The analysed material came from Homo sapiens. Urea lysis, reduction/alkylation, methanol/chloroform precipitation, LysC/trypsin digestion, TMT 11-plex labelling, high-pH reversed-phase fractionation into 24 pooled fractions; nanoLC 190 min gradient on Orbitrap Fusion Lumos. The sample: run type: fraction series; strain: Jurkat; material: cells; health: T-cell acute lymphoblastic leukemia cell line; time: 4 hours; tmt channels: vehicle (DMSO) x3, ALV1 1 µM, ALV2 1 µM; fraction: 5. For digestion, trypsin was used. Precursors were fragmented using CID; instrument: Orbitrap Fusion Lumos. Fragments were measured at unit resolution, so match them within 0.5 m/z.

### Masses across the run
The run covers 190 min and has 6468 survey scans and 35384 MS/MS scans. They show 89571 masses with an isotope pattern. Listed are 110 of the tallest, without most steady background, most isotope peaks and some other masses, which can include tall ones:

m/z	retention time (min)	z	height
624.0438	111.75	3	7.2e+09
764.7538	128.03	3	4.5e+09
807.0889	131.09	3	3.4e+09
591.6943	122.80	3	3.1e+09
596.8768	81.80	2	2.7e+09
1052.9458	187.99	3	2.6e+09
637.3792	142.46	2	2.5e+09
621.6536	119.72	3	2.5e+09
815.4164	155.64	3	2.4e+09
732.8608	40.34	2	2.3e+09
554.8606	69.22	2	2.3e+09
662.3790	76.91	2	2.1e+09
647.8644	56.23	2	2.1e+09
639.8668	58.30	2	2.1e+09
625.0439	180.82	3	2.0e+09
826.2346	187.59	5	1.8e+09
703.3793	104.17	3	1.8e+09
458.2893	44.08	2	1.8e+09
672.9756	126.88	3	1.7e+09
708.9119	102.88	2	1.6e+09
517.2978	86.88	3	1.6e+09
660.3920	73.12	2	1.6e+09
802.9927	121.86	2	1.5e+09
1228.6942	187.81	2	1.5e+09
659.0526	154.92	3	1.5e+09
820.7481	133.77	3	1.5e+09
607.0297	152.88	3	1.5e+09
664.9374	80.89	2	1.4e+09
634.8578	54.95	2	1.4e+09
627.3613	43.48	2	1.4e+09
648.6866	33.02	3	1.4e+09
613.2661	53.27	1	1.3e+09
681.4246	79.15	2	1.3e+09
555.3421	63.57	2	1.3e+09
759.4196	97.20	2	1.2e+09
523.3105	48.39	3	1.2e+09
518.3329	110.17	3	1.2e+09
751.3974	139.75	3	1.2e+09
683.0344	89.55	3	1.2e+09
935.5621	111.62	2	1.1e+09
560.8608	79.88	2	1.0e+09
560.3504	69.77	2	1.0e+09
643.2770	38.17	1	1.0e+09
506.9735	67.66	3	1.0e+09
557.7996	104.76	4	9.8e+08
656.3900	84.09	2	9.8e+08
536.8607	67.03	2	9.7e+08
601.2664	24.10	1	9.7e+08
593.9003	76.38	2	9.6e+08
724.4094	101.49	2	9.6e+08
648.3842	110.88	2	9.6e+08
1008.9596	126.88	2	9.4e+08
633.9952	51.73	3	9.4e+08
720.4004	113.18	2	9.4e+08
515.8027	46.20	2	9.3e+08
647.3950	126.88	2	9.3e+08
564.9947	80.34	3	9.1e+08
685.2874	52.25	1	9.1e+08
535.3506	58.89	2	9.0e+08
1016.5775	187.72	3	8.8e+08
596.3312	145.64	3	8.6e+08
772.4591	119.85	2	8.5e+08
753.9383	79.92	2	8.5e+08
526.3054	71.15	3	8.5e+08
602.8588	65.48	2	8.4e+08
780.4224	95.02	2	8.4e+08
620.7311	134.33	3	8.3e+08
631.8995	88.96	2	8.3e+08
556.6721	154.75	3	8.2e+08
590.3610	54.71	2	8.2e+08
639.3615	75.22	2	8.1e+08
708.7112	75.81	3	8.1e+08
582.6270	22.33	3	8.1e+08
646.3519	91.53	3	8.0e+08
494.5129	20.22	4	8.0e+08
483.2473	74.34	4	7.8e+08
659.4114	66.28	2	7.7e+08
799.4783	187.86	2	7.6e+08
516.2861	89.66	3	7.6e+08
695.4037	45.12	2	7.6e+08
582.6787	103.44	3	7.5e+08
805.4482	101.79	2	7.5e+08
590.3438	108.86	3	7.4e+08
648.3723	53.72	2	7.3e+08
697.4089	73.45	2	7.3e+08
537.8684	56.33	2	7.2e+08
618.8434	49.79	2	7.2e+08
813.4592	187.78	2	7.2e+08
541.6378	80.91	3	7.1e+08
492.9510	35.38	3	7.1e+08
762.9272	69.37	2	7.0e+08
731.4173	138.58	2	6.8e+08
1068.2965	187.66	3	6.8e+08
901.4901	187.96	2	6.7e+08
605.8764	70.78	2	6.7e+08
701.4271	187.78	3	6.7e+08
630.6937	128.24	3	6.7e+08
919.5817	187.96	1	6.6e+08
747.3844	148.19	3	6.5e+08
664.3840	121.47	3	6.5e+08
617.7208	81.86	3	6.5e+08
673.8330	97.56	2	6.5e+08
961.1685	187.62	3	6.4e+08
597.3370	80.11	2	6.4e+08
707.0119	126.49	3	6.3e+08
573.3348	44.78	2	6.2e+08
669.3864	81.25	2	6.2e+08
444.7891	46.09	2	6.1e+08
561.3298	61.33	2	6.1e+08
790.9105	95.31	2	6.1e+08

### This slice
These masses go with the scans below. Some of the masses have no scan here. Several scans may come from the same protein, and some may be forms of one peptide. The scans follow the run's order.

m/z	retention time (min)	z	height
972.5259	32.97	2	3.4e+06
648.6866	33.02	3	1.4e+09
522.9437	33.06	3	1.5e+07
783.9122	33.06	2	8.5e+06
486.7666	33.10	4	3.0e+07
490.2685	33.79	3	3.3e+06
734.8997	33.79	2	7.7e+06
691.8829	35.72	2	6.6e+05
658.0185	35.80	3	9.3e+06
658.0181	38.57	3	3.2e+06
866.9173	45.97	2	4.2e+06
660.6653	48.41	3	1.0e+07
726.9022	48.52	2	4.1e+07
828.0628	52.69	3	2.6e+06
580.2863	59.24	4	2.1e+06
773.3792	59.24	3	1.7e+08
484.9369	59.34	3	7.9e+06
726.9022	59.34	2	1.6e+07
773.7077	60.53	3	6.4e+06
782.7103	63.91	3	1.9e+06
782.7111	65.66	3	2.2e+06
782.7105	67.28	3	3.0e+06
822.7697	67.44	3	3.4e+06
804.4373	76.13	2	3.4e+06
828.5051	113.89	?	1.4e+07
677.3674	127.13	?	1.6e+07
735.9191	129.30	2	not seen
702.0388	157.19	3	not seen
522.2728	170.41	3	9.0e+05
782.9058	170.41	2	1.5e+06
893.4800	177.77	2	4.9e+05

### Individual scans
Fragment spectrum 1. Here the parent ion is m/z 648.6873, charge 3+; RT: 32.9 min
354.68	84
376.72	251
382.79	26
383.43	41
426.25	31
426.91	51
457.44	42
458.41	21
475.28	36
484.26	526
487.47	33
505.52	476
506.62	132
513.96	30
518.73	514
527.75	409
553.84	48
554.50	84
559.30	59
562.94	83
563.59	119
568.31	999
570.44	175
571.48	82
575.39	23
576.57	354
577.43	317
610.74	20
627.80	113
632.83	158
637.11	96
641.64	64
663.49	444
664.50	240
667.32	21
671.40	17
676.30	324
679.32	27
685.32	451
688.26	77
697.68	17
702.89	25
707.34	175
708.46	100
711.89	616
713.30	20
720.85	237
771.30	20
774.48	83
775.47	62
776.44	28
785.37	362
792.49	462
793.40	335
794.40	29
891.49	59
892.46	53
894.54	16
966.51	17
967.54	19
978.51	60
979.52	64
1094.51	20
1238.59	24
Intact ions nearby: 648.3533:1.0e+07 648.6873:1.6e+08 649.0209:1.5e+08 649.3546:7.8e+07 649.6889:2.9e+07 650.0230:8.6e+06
Peak labels: b4^2+ at 354.68, b5^2+ at 382.79, b2 at 457.44, b7^2+ at 484.26, y2-H2O at 487.47, y2 at 505.52, y2 isotope at 506.62, b8^2+ at 527.75, b3 at 570.44, b3 isotope at 571.48, y3 at 576.57, b10-H2O^2+ or b10-NH3^2+ at 632.83, b10^2+ at 641.64, y4 at 663.49, y4 isotope at 664.50, b11^2+ at 685.32, y11^2+ at 688.26, b4 at 707.34, b4 isotope at 708.46, b12^2+ at 720.85, y5-H2O at 774.48, b13^2+ at 785.37, y5 at 792.49, y6 at 891.49, b7 at 966.51, y7 at 978.51
Rank 1: (+229.16)-NIIHGSDSVESAEK(+229.16) - 99%
Source protein: Nucleoside diphosphate kinase A (NME1, P15531)

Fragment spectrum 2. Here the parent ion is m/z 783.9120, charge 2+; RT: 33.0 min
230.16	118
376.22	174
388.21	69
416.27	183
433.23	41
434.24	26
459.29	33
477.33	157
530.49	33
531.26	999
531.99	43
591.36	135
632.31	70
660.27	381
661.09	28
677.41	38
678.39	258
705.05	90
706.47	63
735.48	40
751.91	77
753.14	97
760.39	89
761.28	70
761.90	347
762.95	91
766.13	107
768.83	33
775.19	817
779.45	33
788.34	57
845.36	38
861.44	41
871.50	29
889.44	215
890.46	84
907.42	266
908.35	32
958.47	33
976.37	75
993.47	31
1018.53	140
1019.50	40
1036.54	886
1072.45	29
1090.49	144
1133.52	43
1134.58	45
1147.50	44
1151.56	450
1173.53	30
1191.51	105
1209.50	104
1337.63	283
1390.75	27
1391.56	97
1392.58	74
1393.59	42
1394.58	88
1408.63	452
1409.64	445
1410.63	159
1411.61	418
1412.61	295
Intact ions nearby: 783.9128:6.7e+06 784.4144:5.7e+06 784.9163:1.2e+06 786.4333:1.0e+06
Peak labels: y1 at 376.22, a1 at 388.21, b1 at 416.27, y2-H2O at 459.29, y2 at 477.33, b2 at 531.26, y3 at 591.36, a3 at 632.31, b3 at 660.27, b3 isotope at 661.09, y4 at 678.39, a4 at 760.39, p-H2O^2+ at 775.19, y5 at 779.45, b4 at 788.34, a5 at 861.44, b5-H2O at 871.50, b5 at 889.44, y6 at 907.42, y6 isotope at 908.35, b6-H2O at 958.47, b6 at 976.37, y7-H2O at 1018.53, y7 at 1036.54, b7-H2O at 1072.45, b7 at 1090.49, y8-H2O at 1133.52, y8-NH3 at 1134.58, y8 at 1151.56, b8-H2O at 1173.53, b8 at 1191.51
Rank 1: (+229.16)-WDEQTSNTK(+229.16) - 99%
Source protein: U4/U6 small nuclear ribonucleoprotein Prp3 (PRPF3, O43395)

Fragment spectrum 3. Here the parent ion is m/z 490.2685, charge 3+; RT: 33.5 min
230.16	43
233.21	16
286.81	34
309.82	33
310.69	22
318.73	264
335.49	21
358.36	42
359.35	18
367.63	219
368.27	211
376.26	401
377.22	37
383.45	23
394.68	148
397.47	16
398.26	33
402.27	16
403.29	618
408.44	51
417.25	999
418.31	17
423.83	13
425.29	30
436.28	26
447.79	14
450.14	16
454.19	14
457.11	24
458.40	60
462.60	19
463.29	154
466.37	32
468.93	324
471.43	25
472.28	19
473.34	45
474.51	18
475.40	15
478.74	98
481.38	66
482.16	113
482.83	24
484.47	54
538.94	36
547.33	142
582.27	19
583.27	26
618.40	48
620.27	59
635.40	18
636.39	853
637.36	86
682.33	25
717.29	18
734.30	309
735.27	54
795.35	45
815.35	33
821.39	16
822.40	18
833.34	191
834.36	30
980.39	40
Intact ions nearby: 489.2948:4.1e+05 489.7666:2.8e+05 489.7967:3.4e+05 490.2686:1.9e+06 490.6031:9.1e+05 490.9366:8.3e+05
Peak labels: y3^2+ at 318.73, b4^2+ at 367.63, y4^2+ at 368.27, y1 at 376.26, y1 isotope at 377.22, b5^2+ at 417.25, y5^2+ at 425.29, b2 at 473.34, b2 isotope at 474.51, b6-H2O^2+ or b6-NH3^2+ at 482.16, b7^2+ at 547.33, y3-H2O at 618.40, b3 at 620.27, y3 at 636.39, y3 isotope at 637.36, b4 at 734.30, b4 isotope at 735.27, b5-H2O at 815.35, b5 at 833.34, b5 isotope at 834.36, b6 at 980.39
Rank 1: (+229.16)-NEM(+15.99)NVM(+15.99)LK(+229.16) - 99%
Source protein: Inositol monophosphatase 1 (IMPA1, P29218)

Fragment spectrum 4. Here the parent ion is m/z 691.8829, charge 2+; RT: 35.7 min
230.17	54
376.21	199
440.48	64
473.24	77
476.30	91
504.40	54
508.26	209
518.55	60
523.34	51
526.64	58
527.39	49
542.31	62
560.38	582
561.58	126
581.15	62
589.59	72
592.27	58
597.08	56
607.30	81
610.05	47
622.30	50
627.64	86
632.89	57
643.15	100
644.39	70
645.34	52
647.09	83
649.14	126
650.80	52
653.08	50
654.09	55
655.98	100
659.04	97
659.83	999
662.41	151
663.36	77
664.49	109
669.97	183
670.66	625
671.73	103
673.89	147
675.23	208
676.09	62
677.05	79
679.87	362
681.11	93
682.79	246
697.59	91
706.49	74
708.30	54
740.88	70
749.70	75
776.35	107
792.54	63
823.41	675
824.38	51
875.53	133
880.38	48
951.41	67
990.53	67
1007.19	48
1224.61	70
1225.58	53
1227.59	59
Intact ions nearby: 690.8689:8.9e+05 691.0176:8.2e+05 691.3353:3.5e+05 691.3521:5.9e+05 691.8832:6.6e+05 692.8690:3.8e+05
Peak labels: y1 at 376.21, y2 at 473.24, b2 at 508.26, y3-H2O at 542.31, y3 at 560.38, b3 at 607.30, p-H2O^2+ at 682.79, b4 at 708.30, y5 at 776.35, b5 at 823.41, b5 isotope at 824.38, y6 at 875.53, y7 at 990.53
Rank 1: (+229.16)-YDVTDSPK(+229.16) - 99%
Source protein: Ferric-chelate reductase 1 (FRRS1, Q6ZNA5)

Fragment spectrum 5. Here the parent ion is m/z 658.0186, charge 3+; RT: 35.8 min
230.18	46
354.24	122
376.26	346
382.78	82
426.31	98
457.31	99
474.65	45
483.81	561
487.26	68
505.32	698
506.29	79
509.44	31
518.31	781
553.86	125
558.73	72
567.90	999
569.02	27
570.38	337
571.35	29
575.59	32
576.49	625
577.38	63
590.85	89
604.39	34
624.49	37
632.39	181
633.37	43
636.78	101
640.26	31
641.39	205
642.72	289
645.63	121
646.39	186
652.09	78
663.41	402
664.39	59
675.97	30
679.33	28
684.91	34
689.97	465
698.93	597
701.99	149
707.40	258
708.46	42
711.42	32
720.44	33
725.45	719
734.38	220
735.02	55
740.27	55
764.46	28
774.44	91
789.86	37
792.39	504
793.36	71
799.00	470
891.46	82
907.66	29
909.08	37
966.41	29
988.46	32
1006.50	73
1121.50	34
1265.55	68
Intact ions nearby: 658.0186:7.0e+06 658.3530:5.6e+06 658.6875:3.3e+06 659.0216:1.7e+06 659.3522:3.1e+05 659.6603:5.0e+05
Against scan 1, the neutral mass is about 27.99 Da heavier. The peaks in common include that scan's b5^2+, b7, b7^2+, y2, y3, y4, y5 and y6. Shifted by that mass, divided by the ion's charge: scan 1's b11^2+ to 698.93, b12^2+ to 734.38, b13^2+ to 799.00, y7 to 1006.50, y11^2+ to 701.99.
Peak labels: b4^2+ at 354.24, y1 at 376.26, b5^2+ at 382.78, b6^2+ at 426.31, b2 at 457.31, b7^2+ at 483.81, y2-H2O at 487.26, y2 at 505.32, y2 isotope at 506.29, b3 at 570.38, b3 isotope at 571.35, y3 at 576.49, y3 isotope at 577.38, b9^2+ at 590.85, y4-NH3 or b10-H2O^2+ at 646.39, y4 at 663.41, y4 isotope at 664.39, b11-H2O^2+ at 689.97, b11^2+ at 698.93, y11^2+ at 701.99, b4 at 707.40, b4 isotope at 708.46, b12-H2O^2+ at 725.45, b12^2+ at 734.38, b5 at 764.46, y5-H2O at 774.44, b13-H2O^2+ at 789.86, y5 at 792.39, y5 isotope at 793.36, b13^2+ at 799.00, y6 at 891.46, b7 at 966.41, y7 at 1006.50, y8 at 1121.50, y10 at 1265.55
Rank 1: (+229.16)-NIIHGSDS(+27.99)VESAEK(+229.16) - 90%
Source protein: Nucleoside diphosphate kinase A (NME1, P15531)

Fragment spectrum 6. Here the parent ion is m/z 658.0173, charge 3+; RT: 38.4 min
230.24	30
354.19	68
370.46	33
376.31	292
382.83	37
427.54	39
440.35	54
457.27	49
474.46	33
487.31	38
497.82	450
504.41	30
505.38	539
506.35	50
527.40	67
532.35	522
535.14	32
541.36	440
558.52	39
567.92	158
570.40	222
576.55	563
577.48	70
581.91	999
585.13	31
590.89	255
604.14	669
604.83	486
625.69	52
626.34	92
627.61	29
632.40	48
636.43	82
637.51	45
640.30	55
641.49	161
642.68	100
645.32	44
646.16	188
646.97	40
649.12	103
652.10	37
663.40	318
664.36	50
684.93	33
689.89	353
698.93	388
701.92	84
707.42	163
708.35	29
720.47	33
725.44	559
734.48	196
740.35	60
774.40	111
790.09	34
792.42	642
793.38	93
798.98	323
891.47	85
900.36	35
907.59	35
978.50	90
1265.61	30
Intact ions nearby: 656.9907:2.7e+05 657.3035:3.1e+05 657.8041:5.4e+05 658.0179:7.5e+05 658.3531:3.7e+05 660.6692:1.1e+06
The same precursor as scan 5, but 3 min later. A modification may sit on another residue here, which would move the fragments between the two sites. The peaks in common include that scan's y1, y2, y3, y4, y5, y6, y10 and y11^2+.
Peak labels: b4^2+ at 354.19, y1 at 376.31, b5^2+ at 382.83, b2 at 457.27, y2-H2O at 487.31, b7^2+ at 497.82, y2 at 505.38, y2 isotope at 506.35, b8-H2O^2+ at 532.35, b8^2+ at 541.36, b3 at 570.40, y3 at 576.55, y3 isotope at 577.48, b9-H2O^2+ at 581.91, b9^2+ at 590.89, y9^2+ at 604.83, y4-H2O at 645.32, y4 at 663.40, y4 isotope at 664.36, b11-H2O^2+ at 689.89, b11^2+ at 698.93, y11^2+ at 701.92, b4 at 707.42, b4 isotope at 708.35, b12-H2O^2+ at 725.44, b12^2+ at 734.48, y5-H2O at 774.40, b13-H2O^2+ at 790.09, y5 at 792.42, y5 isotope at 793.38, b13^2+ at 798.98, y6 at 891.47, y7 at 978.50, y10 at 1265.61
Rank 1: (+229.16)-NIIHGS(+27.99)DSVESAEK(+229.16) - 90%
Source protein: Nucleoside diphosphate kinase A (NME1, P15531)

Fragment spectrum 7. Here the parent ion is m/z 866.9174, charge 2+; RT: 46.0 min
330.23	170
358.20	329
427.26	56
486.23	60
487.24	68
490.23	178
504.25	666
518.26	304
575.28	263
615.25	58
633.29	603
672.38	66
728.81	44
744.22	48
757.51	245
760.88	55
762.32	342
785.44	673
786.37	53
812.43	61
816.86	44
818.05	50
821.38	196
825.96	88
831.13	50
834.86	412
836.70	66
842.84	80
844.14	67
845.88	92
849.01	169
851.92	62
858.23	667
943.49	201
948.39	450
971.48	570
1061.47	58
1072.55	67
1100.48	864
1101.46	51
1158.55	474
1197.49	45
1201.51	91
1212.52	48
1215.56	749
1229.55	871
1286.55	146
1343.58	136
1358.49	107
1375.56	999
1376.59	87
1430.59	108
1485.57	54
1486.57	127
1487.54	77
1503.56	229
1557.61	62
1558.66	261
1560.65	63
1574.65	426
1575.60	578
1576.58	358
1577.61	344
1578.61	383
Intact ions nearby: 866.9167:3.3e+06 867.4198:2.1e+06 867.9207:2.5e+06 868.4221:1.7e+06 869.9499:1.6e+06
Peak labels: a1 at 330.23, b1 at 358.20, y6-H2O at 486.23, y6-NH3 at 487.24, a2 at 490.23, y6 at 504.25, b2 at 518.26, b3 at 575.28, y7-H2O at 615.25, y7 at 633.29, b4 at 672.38, y8-H2O at 744.22, a5 at 757.51, y8 at 762.32, b5 at 785.44, b5 isotope at 786.37, p-H2O^2+ at 858.23, a6 at 943.49, y9 at 948.39, b6 at 971.48, y10 at 1061.47, a7 at 1072.55, b7 at 1100.48, b7 isotope at 1101.46, y11 at 1158.55, y12-H2O at 1197.49, a8 at 1201.51, b8-NH3 at 1212.52, y12 at 1215.56, b8 at 1229.55, b9 at 1286.55, b10 at 1343.58, y13-NH3 at 1358.49, y13 at 1375.56, y13 isotope at 1376.59, b11 at 1430.59, b13 at 1558.66
Rank 1: (+229.16)-QC(+57.02)GPLWEEGGSGAR - 99%
Source protein: OTU domain-containing protein 3 (OTUD3, Q5T2D3)

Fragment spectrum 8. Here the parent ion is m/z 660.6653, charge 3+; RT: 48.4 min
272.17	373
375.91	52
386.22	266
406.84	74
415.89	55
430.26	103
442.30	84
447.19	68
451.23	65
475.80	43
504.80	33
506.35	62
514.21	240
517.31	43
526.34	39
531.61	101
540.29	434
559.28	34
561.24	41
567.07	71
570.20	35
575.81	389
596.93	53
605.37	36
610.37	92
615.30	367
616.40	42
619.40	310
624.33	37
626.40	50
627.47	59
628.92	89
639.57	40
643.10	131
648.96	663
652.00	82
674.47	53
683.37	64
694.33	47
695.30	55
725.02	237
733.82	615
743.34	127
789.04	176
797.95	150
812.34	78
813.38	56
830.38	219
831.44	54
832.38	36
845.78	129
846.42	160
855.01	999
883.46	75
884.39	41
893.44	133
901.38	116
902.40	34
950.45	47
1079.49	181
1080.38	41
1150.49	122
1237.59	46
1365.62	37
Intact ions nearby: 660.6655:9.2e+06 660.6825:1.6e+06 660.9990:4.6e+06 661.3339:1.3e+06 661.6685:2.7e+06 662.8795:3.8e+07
Peak labels: y2 at 272.17, y3 at 386.22, y7^2+ at 415.89, y8-H2O^2+ at 442.30, y8^2+ at 451.23, b2 at 506.35, y4 at 514.21, b7^2+ at 540.29, b8^2+ at 575.81, b9-H2O^2+ at 610.37, y5 at 615.30, y5 isotope at 616.40, b3 or b9^2+ at 619.40, y11^2+ at 624.33, b10-H2O^2+ at 674.47, b10^2+ at 683.37, b11-H2O^2+ at 725.02, b11^2+ at 733.82, y6 at 743.34, b12-H2O^2+ at 789.04, b12^2+ at 797.95, y7-H2O at 812.34, y7 at 830.38, y7 isotope at 831.44, b13-H2O^2+ at 845.78, b13^2+ at 855.01, b5 at 893.44, y8 at 901.38, y8 isotope at 902.40, b6 at 950.45, b7 at 1079.49, b7 isotope at 1080.38, b8 at 1150.49, b9 at 1237.59, b10 at 1365.62
Rank 1: (+229.16)-LYLNC(+57.02)GEASQTQNPR - 99%
Source protein: Guanine nucleotide exchange factor subunit RIC1 (RIC1, Q4ADV7)

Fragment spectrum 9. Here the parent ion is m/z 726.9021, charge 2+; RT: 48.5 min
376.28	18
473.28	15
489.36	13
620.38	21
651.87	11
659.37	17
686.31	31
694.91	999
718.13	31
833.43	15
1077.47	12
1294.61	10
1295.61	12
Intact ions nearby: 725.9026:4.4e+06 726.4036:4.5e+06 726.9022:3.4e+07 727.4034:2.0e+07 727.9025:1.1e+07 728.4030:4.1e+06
Against scan 3, this peptide measures about 15.99 Da lighter. Recurring here: scan 3's b2, b5 and y1.
Peak labels: y1 at 376.28, b2 at 473.28, y2 at 489.36, p-H2O^2+ at 718.13, b5 at 833.43, b7 at 1077.47
Rank 1: (+229.16)-NEM(+15.99)NVMLK(+229.16) - 80%; or (+229.16)-QDM(+15.99)AC(+57.02)LLK(+229.16) - 5%
Source protein: Inositol monophosphatase 1 (IMPA1, P29218), if the peptide is right

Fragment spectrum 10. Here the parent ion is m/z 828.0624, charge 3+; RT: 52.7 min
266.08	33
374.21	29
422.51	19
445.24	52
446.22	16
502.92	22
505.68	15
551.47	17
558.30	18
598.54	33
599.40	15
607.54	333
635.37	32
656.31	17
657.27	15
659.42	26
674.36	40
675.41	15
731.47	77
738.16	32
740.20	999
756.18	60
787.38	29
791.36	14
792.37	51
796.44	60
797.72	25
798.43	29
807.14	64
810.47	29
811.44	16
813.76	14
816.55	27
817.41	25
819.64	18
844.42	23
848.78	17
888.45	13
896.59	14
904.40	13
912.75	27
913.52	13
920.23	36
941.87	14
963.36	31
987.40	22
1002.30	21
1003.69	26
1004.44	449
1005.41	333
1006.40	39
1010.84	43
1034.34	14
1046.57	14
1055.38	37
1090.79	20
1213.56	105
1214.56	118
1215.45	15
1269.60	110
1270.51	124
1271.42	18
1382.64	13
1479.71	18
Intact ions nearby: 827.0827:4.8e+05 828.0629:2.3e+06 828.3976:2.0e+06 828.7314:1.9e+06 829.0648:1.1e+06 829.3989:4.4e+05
Peak labels: y3 at 374.21, y4 at 445.24, y4 isotope at 446.22, y11^2+ at 607.54, y14^2+ at 740.20, b4 at 787.38, b12^2+ at 798.43, b5 at 844.42, b6-NH3 at 987.40, y9 at 1002.30, b6 at 1004.44, b6 isotope at 1005.41, b18^2+ at 1090.79, y11 at 1213.56, b9 at 1269.60
Rank 1: (+229.16)-WENQGC(+57.02)PPAPNDNNTLAAQR - 99%
Source protein: Nuclear receptor subfamily 1 group D member 1 (NR1D1, P20393)

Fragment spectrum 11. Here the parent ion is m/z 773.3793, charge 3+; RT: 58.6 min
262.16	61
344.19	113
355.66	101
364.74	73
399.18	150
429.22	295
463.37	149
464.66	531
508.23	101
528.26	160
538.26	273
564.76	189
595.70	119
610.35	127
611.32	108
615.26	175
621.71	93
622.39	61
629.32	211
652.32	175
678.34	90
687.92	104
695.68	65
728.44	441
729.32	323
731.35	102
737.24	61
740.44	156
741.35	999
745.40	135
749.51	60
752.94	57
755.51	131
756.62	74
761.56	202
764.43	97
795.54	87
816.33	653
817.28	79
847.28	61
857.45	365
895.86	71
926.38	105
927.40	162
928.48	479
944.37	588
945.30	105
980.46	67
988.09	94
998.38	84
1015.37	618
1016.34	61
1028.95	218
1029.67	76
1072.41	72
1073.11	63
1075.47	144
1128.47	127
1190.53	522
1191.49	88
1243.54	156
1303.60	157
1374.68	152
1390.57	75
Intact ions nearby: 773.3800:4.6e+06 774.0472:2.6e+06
Peak labels: y2 at 262.16, b1 at 344.19, b5^2+ at 364.74, y3 at 399.18, b6^2+ at 429.22, y12^3+ or b7^2+ at 464.66, y9^2+ at 508.23, y4 or b3 at 528.26, b8^2+ at 538.26, y10^2+ at 564.76, b9^2+ at 595.70, y5 at 615.26, y11^2+ at 622.39, b4 at 629.32, b10^2+ at 652.32, b11^2+ at 687.92, y12^2+ at 695.68, b5 at 728.44, y6 at 729.32, y13^2+ at 731.35, b13^2+ at 795.54, y7 at 816.33, y7 isotope at 817.28, b6 at 857.45, y8-H2O at 926.38, y8-NH3 at 927.40, b7 at 928.48, y8 at 944.37, y8 isotope at 945.30, y18^2+ at 988.09, y9-NH3 at 998.38, y9 at 1015.37, y9 isotope at 1016.34, b17^2+ at 1028.95, b18^2+ at 1072.41, b8 at 1075.47, y10 at 1128.47, b9 at 1190.53, b9 isotope at 1191.49, y11 at 1243.54, b10 at 1303.60, b11 at 1374.68, y12 at 1390.57
Rank 1: (+229.16)-NPSTVEAFDLAQSNSEHSR - 99%
Source protein: Phosphoribosylformylglycinamidine synthase (PFAS, O15067)

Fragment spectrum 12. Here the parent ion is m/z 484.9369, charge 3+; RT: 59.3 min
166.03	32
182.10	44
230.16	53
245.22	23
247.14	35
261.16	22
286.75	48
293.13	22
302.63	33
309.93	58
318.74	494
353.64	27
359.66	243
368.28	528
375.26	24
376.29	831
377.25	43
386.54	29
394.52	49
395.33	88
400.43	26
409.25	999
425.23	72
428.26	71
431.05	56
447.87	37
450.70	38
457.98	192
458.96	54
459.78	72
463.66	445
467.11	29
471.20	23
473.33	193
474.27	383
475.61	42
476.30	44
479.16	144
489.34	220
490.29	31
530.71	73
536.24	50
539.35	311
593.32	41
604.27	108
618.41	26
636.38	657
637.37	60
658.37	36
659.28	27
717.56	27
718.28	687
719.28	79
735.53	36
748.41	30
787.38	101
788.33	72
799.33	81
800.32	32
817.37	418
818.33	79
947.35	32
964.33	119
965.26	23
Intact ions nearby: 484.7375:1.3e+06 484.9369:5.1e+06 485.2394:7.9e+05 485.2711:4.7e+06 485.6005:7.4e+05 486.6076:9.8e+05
Compared with scan 3, this peptide measures about 15.99 Da lighter. The peaks in common include that scan's b2, y1, y3, y3^2+, y4^2+ and y5^2+. Moved by the same mass, divided by the ion's charge: scan 3's b3 to 604.27, b4 to 718.28, b4^2+ to 359.66, b5 to 817.37, b5^2+ to 409.25.
Peak labels: y3^2+ at 318.74, b4^2+ at 359.66, y4^2+ at 368.28, y1 at 376.29, y1 isotope at 377.25, b5^2+ at 409.25, y5^2+ at 425.23, b2 at 473.33, p-H2O^3+ at 479.16, y2 at 489.34, y2 isotope at 490.29, b7^2+ at 539.35, b3 at 604.27, y3-H2O at 618.41, y3 at 636.38, y3 isotope at 637.37, b4 at 718.28, b4 isotope at 719.28, y4 at 735.53, b5-H2O at 799.33, b5 at 817.37, b5 isotope at 818.33, b6 at 964.33, b6 isotope at 965.26
Rank 1: (+229.16)-NEMNVM(+15.99)LK(+229.16) - 99%
Source protein: Inositol monophosphatase 1 (IMPA1, P29218)

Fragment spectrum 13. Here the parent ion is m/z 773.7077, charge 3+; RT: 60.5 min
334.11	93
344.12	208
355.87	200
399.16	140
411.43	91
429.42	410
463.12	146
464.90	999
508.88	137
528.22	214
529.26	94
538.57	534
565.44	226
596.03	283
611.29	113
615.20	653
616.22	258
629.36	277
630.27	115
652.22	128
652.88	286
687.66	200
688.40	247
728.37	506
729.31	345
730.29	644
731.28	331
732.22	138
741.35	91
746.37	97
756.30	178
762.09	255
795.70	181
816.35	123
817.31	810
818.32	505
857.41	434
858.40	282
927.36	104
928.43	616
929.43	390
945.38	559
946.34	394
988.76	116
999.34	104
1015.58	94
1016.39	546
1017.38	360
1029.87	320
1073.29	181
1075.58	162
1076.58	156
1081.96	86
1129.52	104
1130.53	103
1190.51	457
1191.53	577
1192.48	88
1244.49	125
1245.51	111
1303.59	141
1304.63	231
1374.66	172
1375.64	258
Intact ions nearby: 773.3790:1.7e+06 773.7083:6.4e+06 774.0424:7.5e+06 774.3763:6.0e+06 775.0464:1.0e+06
Against scan 11, the neutral mass is about 0.99 Da heavier. Recurring here: that scan's b8, b9, b9^2+, b10, b10^2+, b11, y3 and y5.
Peak labels: b1 at 344.12, y3 at 399.16, b7^2+ or y12^3+ at 464.90, y9^2+ at 508.88, y4 or b3 at 528.22, y10^2+ at 565.44, b9^2+ at 596.03, b4-H2O at 611.29, y5 at 615.20, y5 isotope at 616.22, b4 at 629.36, b4 isotope at 630.27, b10^2+ at 652.22, b5 at 728.37, y6 at 730.29, y6 isotope at 731.28, y7 at 817.31, y7 isotope at 818.32, b6 at 857.41, b6 isotope at 858.40, y8-H2O at 927.36, b7 at 928.43, b7 isotope at 929.43, y8 at 945.38, y8 isotope at 946.34, y18^2+ at 988.76, y9-NH3 at 999.34, y9 at 1016.39, y9 isotope at 1017.38, b17^2+ at 1029.87, b18^2+ at 1073.29, b8 at 1075.58, y10 at 1129.52, b9 at 1190.51, y11 at 1244.49, y11 isotope at 1245.51, b10 at 1303.59, b11 at 1374.66
Rank 1: (+229.16)-NPSTVEAFDLAQSN(+0.98)SEHSR - 85%; or (+229.16)-NPSTVEAFDLAQ(+0.98)SNSEHSR - 10%
Source protein: Phosphoribosylformylglycinamidine synthase (PFAS, O15067)

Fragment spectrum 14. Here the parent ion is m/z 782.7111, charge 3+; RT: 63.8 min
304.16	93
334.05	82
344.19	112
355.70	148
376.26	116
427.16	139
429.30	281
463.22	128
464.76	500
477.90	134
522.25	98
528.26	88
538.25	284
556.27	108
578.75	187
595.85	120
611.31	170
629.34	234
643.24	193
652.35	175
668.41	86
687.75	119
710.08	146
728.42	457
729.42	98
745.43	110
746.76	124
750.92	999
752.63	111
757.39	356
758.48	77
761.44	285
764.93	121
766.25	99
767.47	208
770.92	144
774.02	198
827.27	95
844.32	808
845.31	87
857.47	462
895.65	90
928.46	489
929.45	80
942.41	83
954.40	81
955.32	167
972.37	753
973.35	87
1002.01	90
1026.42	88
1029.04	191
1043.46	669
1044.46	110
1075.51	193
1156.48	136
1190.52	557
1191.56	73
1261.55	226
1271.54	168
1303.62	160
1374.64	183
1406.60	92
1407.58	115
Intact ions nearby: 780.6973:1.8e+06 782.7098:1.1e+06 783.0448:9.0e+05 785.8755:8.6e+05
Against scan 11, the neutral mass is about 28.00 Da heavier. The peaks in common include scan 11's b8, b9, b9^2+, b10, b10^2+, b11, b11^2+ and b17^2+. Moved by the same mass: that scan's y3 to 427.16, y5 to 643.24, y6 to 757.39, y7 to 844.32, y8 to 972.37.
Peak labels: b1 at 344.19, y3 at 427.16, b7^2+ at 464.76, y9^2+ at 522.25, b3 at 528.26, y4-H2O or b8^2+ at 538.25, y4 at 556.27, y10^2+ at 578.75, b9^2+ at 595.85, b4-H2O at 611.31, b4 at 629.34, y5 at 643.24, b10^2+ at 652.35, b11^2+ at 687.75, y12^2+ at 710.08, b5 at 728.42, b5 isotope at 729.42, y13^2+ at 745.43, y6 at 757.39, y6 isotope at 758.48, y7-NH3 at 827.27, y7 at 844.32, y7 isotope at 845.31, b6 at 857.47, b7 at 928.46, b7 isotope at 929.45, y8-H2O at 954.40, y8-NH3 at 955.32, y8 at 972.37, y8 isotope at 973.35, y18^2+ at 1002.01, y9-NH3 at 1026.42, b17^2+ at 1029.04, y9 at 1043.46, y9 isotope at 1044.46, b8 at 1075.51, y10 at 1156.48, b9 at 1190.52, b9 isotope at 1191.56, y11 at 1271.54, b10 at 1303.62, b11 at 1374.64
Rank 1: (+229.16)-NPSTVEAFDLAQSNSEHS(+27.99)R - 85%
Source protein: Phosphoribosylformylglycinamidine synthase (PFAS, O15067)

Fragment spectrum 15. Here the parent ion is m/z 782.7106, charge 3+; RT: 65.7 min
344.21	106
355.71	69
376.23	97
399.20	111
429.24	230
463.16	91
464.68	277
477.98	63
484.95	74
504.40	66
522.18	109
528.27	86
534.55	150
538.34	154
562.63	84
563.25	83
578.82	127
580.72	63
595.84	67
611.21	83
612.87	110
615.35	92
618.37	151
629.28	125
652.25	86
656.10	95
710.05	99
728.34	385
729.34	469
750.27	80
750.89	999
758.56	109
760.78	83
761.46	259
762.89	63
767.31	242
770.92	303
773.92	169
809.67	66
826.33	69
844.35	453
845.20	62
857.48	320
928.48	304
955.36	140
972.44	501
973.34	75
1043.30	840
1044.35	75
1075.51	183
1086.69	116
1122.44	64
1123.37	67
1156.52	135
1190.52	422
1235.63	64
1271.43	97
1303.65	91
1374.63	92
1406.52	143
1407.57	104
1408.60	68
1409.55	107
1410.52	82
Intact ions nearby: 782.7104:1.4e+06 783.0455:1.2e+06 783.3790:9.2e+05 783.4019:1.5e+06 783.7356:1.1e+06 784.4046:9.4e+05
The same precursor as scan 14, but 2 min later. A modification may sit on another residue here, which would move the fragments between the two sites. The peaks in common include that scan's b11, y7, y8, y9^2+, y10, y10^2+, y11 and y12^2+.
Peak labels: b1 at 344.21, y3 at 399.20, b6^2+ at 429.24, y9^2+ at 522.18, y4 or b3 at 528.27, b8^2+ at 538.34, y10^2+ at 578.82, b9^2+ at 595.84, y5 at 615.35, b4 at 629.28, b10^2+ at 652.25, y12^2+ at 710.05, b5 at 728.34, y6 at 729.34, y7-H2O at 826.33, y7 at 844.35, y7 isotope at 845.20, b6 at 857.48, b7 at 928.48, y8-NH3 at 955.36, y8 at 972.44, y8 isotope at 973.34, b17^2+ or y9 at 1043.30, b8 at 1075.51, b18^2+ at 1086.69, y10 at 1156.52, b9 at 1190.52, y11 at 1271.43, b10 at 1303.65, b11 at 1374.63
Rank 1: (+229.16)-NPSTVEAFDLAQS(+27.99)NSEHSR - 85%
Source protein: Phosphoribosylformylglycinamidine synthase (PFAS, O15067)

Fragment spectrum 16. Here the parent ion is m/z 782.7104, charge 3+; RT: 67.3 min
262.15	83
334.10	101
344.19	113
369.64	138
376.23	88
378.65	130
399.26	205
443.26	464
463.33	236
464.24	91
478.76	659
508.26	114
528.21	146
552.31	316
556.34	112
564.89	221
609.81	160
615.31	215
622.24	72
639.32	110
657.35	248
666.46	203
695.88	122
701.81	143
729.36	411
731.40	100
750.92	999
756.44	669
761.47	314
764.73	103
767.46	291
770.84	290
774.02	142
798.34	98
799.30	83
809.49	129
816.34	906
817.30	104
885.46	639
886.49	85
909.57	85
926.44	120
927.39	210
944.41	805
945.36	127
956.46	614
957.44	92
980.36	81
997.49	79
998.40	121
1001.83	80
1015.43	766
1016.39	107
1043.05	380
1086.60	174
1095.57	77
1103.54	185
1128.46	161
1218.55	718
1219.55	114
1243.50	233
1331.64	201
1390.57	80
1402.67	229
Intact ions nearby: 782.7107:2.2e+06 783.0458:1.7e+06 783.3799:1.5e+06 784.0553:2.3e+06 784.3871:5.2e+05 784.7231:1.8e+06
The same precursor as scan 15, but 2 min later. A modification may sit on another residue here, which would move the fragments between the two sites. The peaks in common include scan 15's b1, y3, y5 and y6.
Peak labels: y2 at 262.15, b1 at 344.19, y3 at 399.26, b6^2+ at 443.26, b7^2+ at 478.76, y9^2+ at 508.26, y4 at 528.21, b8^2+ at 552.31, b3 at 556.34, y10^2+ at 564.89, b9^2+ at 609.81, y5 at 615.31, y11^2+ at 622.24, b4-H2O at 639.32, b4 at 657.35, b10^2+ at 666.46, y12^2+ at 695.88, b11^2+ at 701.81, y6 at 729.36, y13^2+ at 731.40, b5 at 756.44, y7-H2O at 798.34, b13^2+ at 809.49, y7 at 816.34, y7 isotope at 817.30, b6 at 885.46, b6 isotope at 886.49, y8-H2O at 926.44, y8-NH3 at 927.39, y8 at 944.41, y8 isotope at 945.36, b7 at 956.46, b7 isotope at 957.44, y9-H2O at 997.49, y9-NH3 at 998.40, y18^2+ at 1001.83, y9 at 1015.43, y9 isotope at 1016.39, b17^2+ at 1043.05, b18^2+ or b8-NH3 at 1086.60, b8 at 1103.54, y10 at 1128.46, b9 at 1218.55, b9 isotope at 1219.55, y11 at 1243.50, b10 at 1331.64, y12 at 1390.57, b11 at 1402.67
Rank 1: (+229.16)-NPS(+27.99)TVEAFDLAQSNSEHSR - 75%; or (+229.16)-NPST(+27.99)VEAFDLAQSNSEHSR - 10%
Source protein: Phosphoribosylformylglycinamidine synthase (PFAS, O15067)

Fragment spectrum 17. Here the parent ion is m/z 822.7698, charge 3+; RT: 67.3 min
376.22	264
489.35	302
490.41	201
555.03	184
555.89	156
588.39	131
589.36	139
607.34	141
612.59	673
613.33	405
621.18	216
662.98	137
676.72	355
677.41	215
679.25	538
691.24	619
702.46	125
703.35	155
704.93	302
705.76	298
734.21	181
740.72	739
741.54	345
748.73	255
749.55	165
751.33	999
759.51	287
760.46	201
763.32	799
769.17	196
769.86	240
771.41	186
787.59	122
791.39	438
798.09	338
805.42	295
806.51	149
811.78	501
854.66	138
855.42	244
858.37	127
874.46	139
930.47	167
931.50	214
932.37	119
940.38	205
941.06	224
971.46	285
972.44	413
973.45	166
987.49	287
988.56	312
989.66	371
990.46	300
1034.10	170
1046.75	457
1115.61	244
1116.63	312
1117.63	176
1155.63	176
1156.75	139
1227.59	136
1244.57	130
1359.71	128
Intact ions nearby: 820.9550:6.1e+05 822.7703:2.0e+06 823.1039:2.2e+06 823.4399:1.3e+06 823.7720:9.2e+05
Peak labels: y1 at 376.22, y2 at 489.35, b8^2+ at 555.03, y3 at 588.39, b9^2+ at 612.59, b10^2+ at 676.72, y4 at 702.46, b11^2+ at 704.93, b12^2+ at 740.72, y13^2+ at 748.73, y5 at 759.51, b13^2+ at 769.17, b5 at 771.41, y14^2+ at 805.42, b15^2+ at 854.66, y6-H2O at 855.42, b6 at 858.37, y7 at 930.47, b17^2+ at 940.38, b7 at 971.46, y8 at 987.49, b18^2+ at 989.66, y10 at 1115.61
Rank 1: (+229.16)-GNPIC(+57.02)SLHDQGAGGNGNVLK(+229.16) - 99%
Source protein: Phosphoribosylformylglycinamidine synthase (PFAS, O15067)

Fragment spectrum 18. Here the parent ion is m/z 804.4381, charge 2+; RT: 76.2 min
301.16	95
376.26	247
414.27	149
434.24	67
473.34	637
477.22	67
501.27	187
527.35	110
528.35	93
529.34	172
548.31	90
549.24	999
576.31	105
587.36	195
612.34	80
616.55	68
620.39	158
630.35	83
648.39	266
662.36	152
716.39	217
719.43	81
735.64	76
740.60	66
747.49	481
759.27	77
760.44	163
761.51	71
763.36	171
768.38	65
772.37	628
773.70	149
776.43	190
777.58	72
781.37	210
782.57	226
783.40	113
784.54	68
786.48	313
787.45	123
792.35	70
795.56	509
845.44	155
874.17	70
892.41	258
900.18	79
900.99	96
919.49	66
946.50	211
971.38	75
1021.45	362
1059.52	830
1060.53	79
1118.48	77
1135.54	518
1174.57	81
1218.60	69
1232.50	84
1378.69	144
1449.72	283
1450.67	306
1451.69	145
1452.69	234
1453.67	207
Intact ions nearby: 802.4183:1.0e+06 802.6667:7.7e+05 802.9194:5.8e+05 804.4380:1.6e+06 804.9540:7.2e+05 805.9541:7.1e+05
Peak labels: y1 at 376.26, y5-H2O^2+ at 414.27, b2 at 434.24, y2 at 473.34, b3 at 549.24, y3 at 587.36, b4 at 662.36, y4 at 716.39, b5 at 763.36, p-H2O^2+ at 795.56, y5 at 845.44, b6 at 892.41, y6 at 946.50, b7 at 1021.45, y7 at 1059.52, y7 isotope at 1060.53, b8-NH3 at 1118.48, b8 at 1135.54, y8 at 1174.57, b9 at 1232.50
Rank 1: (+229.16)-GFDLTEENPK(+229.16) - 99%
Source protein: U4/U6 small nuclear ribonucleoprotein Prp3 (PRPF3, O43395)

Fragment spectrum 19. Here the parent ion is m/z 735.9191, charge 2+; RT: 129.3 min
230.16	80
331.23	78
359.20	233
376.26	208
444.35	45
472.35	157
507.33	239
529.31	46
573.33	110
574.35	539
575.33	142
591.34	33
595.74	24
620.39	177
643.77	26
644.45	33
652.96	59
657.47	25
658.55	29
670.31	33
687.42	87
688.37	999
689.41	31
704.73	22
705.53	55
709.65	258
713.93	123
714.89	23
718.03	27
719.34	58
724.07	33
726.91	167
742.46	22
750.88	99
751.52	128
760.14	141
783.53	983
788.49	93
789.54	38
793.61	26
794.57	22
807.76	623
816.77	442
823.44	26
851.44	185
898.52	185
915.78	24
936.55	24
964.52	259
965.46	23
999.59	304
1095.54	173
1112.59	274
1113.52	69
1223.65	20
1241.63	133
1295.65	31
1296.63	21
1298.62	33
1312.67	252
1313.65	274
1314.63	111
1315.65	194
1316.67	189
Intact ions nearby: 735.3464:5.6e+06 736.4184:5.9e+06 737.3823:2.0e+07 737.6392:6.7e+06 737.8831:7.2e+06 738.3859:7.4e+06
Peak labels: a1 at 331.23, b1 at 359.20, y1 at 376.26, a2 at 444.35, b2 at 472.35, y2 at 507.33, b3 at 573.33, y3 at 620.39, b4-H2O at 670.31, b4 at 688.37, b4 isotope at 689.41, p-H2O^2+ at 726.91, y4 at 783.53, a5 at 823.44, b5 at 851.44, y5 at 898.52, a6 at 936.55, b6 at 964.52, b6 isotope at 965.46, y6 at 999.59, b7 at 1095.54, y7 at 1112.59, y7 isotope at 1113.52
Rank 1: (+229.16)-ELTDYLMK(+229.16) - 99%
Source protein: Putative beta-actin-like protein 3 (POTEKP, Q9BYX7) (or a close relative)

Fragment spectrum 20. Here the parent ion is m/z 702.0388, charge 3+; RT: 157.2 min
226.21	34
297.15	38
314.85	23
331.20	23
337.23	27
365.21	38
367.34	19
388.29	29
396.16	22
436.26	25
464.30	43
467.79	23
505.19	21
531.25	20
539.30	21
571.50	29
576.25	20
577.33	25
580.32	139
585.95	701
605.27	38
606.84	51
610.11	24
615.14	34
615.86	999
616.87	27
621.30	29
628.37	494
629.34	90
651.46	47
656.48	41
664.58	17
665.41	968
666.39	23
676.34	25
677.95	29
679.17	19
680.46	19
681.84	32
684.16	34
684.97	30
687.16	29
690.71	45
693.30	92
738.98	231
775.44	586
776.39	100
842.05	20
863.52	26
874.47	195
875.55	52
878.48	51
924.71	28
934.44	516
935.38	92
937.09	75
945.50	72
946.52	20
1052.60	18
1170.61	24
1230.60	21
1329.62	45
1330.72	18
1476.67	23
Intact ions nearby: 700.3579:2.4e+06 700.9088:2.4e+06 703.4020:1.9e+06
Peak labels: y6^2+ at 314.85, y3 at 331.20, y7^2+ at 388.29, y9-H2O^2+ at 464.30, b3 at 505.19, y5 at 531.25, b4 at 576.25, b10^2+ at 580.32, y11^2+ at 585.95, b11-H2O^2+ at 606.84, b11^2+ at 615.86, y12^2+ at 621.30, y6 at 628.37, y6 isotope at 629.34, b12-H2O^2+ at 656.48, b12^2+ at 665.41, b13^2+ at 738.98, y7 at 775.44, y7 isotope at 776.39, b7 at 863.52, y8 at 874.47, y8 isotope at 875.55, b16-H2O^2+ at 878.48, b8 at 934.44, b8 isotope at 935.38, b17^2+ at 937.09, y9 at 945.50, y9 isotope at 946.52, y11 at 1170.61, b11 at 1230.60, b12 at 1329.62, b12 isotope at 1330.72, b13 at 1476.67
Rank 1: (+229.16)-AGFAGDDAPQAVFPSIVGR - 99%
Source protein: Putative beta-actin-like protein 3 (POTEKP, Q9BYX7)

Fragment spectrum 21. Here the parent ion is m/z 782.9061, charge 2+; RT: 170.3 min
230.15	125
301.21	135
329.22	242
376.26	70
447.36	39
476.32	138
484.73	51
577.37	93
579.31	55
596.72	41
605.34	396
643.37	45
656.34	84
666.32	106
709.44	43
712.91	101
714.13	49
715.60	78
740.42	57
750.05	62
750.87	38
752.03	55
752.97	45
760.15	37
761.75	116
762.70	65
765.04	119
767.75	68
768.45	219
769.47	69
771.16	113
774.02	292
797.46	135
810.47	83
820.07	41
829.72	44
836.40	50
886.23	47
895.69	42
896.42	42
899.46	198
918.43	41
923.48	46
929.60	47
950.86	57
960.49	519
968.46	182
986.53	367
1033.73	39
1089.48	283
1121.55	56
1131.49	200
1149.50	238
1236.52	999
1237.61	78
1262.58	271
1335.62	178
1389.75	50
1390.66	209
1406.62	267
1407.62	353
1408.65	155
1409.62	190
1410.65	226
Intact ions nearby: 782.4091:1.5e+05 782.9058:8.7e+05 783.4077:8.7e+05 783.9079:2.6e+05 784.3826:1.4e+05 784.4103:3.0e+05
Peak labels: a1 at 301.21, b1 at 329.22, b2 at 476.32, a3 at 577.37, y4 at 579.31, b3 at 605.34, y5 at 666.32, a4 at 740.42, b4 at 768.45, b4 isotope at 769.47, p-H2O^2+ at 774.02, y6 at 797.46, b5 at 899.46, y7 at 960.49, b6-H2O at 968.46, b6 at 986.53, y8 at 1089.48, a7 at 1121.55, b7-H2O at 1131.49, b7 at 1149.50, y9 at 1236.52, y9 isotope at 1237.61, b8 at 1262.58, b9 at 1390.66
Rank 1: (+229.16)-VFEYMSYLQR - 99%
Source protein: Zinc finger protein 581 (ZNF581, Q9P0T4)

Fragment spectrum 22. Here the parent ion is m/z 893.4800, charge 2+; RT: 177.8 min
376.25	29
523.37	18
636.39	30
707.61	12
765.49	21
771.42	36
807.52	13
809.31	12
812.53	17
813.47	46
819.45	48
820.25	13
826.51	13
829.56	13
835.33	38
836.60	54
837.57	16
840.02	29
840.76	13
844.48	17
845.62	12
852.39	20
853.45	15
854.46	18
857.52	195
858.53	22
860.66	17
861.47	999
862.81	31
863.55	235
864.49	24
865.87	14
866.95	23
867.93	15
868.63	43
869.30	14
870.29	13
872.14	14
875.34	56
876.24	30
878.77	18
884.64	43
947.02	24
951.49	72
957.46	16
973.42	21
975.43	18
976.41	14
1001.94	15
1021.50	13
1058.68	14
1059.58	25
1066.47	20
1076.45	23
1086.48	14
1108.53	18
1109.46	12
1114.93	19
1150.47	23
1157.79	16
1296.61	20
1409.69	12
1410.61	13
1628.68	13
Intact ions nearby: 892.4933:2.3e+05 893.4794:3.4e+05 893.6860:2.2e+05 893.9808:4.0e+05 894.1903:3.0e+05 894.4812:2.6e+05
Peak labels: y1 at 376.25, y3 at 636.39, y4 at 765.49, b5 at 835.33, p-H2O^2+ at 884.64, y5 at 951.49, y6 at 1066.47, b7 at 1150.47, b9 at 1410.61
Rank 1: (+229.16)-M(+15.99)LTEDWELFK(+229.16) - 90%
Source protein: Protein FAM193A (FAM193A, P78312)

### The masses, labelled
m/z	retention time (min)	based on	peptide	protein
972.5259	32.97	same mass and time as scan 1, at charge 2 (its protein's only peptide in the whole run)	(+229.16)-NIIHGSDSVESAEK(+229.16)	NME1 (rests on one peptide)
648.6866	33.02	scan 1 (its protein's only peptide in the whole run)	(+229.16)-NIIHGSDSVESAEK(+229.16)	NME1 (rests on one peptide)
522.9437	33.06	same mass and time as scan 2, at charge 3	(+229.16)-WDEQTSNTK(+229.16)	PRPF3
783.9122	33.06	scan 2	(+229.16)-WDEQTSNTK(+229.16)	PRPF3
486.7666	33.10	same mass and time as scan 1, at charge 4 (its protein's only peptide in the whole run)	(+229.16)-NIIHGSDSVESAEK(+229.16)	NME1 (rests on one peptide)
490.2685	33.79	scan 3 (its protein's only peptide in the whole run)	(+229.16)-NEM(+15.99)NVM(+15.99)LK(+229.16)	IMPA1 (rests on one peptide)
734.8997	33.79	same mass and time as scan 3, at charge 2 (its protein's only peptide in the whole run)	(+229.16)-NEM(+15.99)NVM(+15.99)LK(+229.16)	IMPA1 (rests on one peptide)
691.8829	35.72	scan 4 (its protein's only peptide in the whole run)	(+229.16)-YDVTDSPK(+229.16)	FRRS1 (rests on one peptide)
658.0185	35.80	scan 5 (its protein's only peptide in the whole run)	(+229.16)-NIIHGSDS(+27.99)VESAEK(+229.16)	NME1 (rests on one peptide)
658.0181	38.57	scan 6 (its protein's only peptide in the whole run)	(+229.16)-NIIHGS(+27.99)DSVESAEK(+229.16)	NME1 (rests on one peptide)
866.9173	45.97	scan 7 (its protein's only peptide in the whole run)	(+229.16)-QC(+57.02)GPLWEEGGSGAR	OTUD3 (rests on one peptide)
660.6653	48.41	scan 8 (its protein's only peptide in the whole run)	(+229.16)-LYLNC(+57.02)GEASQTQNPR	RIC1 (rests on one peptide)
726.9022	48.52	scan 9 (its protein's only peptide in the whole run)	(+229.16)-NEM(+15.99)NVMLK(+229.16) (uncertain)	IMPA1, if the peptide is right (rests on one peptide)
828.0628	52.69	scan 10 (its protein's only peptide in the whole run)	(+229.16)-WENQGC(+57.02)PPAPNDNNTLAAQR	NR1D1 (rests on one peptide)
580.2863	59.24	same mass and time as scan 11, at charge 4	(+229.16)-NPSTVEAFDLAQSNSEHSR	PFAS
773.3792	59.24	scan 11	(+229.16)-NPSTVEAFDLAQSNSEHSR	PFAS
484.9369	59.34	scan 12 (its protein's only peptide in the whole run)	(+229.16)-NEMNVM(+15.99)LK(+229.16)	IMPA1 (rests on one peptide)
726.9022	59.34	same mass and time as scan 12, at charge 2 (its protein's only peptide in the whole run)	(+229.16)-NEMNVM(+15.99)LK(+229.16)	IMPA1 (rests on one peptide)
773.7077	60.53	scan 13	(+229.16)-NPSTVEAFDLAQSN(+0.98)SEHSR (site uncertain)	PFAS
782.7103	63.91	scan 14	(+229.16)-NPSTVEAFDLAQSNSEHS(+27.99)R	PFAS
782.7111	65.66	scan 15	(+229.16)-NPSTVEAFDLAQS(+27.99)NSEHSR	PFAS
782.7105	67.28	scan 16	(+229.16)-NPS(+27.99)TVEAFDLAQSNSEHSR (site uncertain)	PFAS
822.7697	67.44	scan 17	(+229.16)-GNPIC(+57.02)SLHDQGAGGNGNVLK(+229.16)	PFAS
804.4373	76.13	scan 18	(+229.16)-GFDLTEENPK(+229.16)	PRPF3
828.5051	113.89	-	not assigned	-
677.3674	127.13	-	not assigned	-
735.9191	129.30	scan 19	(+229.16)-ELTDYLMK(+229.16)	POTEKP (or a close relative)
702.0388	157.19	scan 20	(+229.16)-AGFAGDDAPQAVFPSIVGR	POTEKP
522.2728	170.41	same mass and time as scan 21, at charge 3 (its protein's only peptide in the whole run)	(+229.16)-VFEYMSYLQR	ZNF581 (rests on one peptide)
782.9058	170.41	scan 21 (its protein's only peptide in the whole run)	(+229.16)-VFEYMSYLQR	ZNF581 (rests on one peptide)
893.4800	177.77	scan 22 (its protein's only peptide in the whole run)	(+229.16)-M(+15.99)LTEDWELFK(+229.16)	FAM193A (rests on one peptide)

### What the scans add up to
- Scans 2 and 18: 2 peptides of U4/U6 small nuclear ribonucleoprotein Prp3 (PRPF3, O43395). These scans cover residues 398-407 and 604-612 of its 683 residues.
- Scans 11, 13, 14, 15, 16 and 17: 2 peptides of Phosphoribosylformylglycinamidine synthase (PFAS, O15067). These scans cover residues 213-231 and 508-527 of its 1338 residues.
- Scans 19 and 20: 2 peptides of Putative beta-actin-like protein 3 (POTEKP, Q9BYX7). These scans cover residues 19-37 and 184-191 of its 375 residues. 1 of the peptides could also come from a close relative.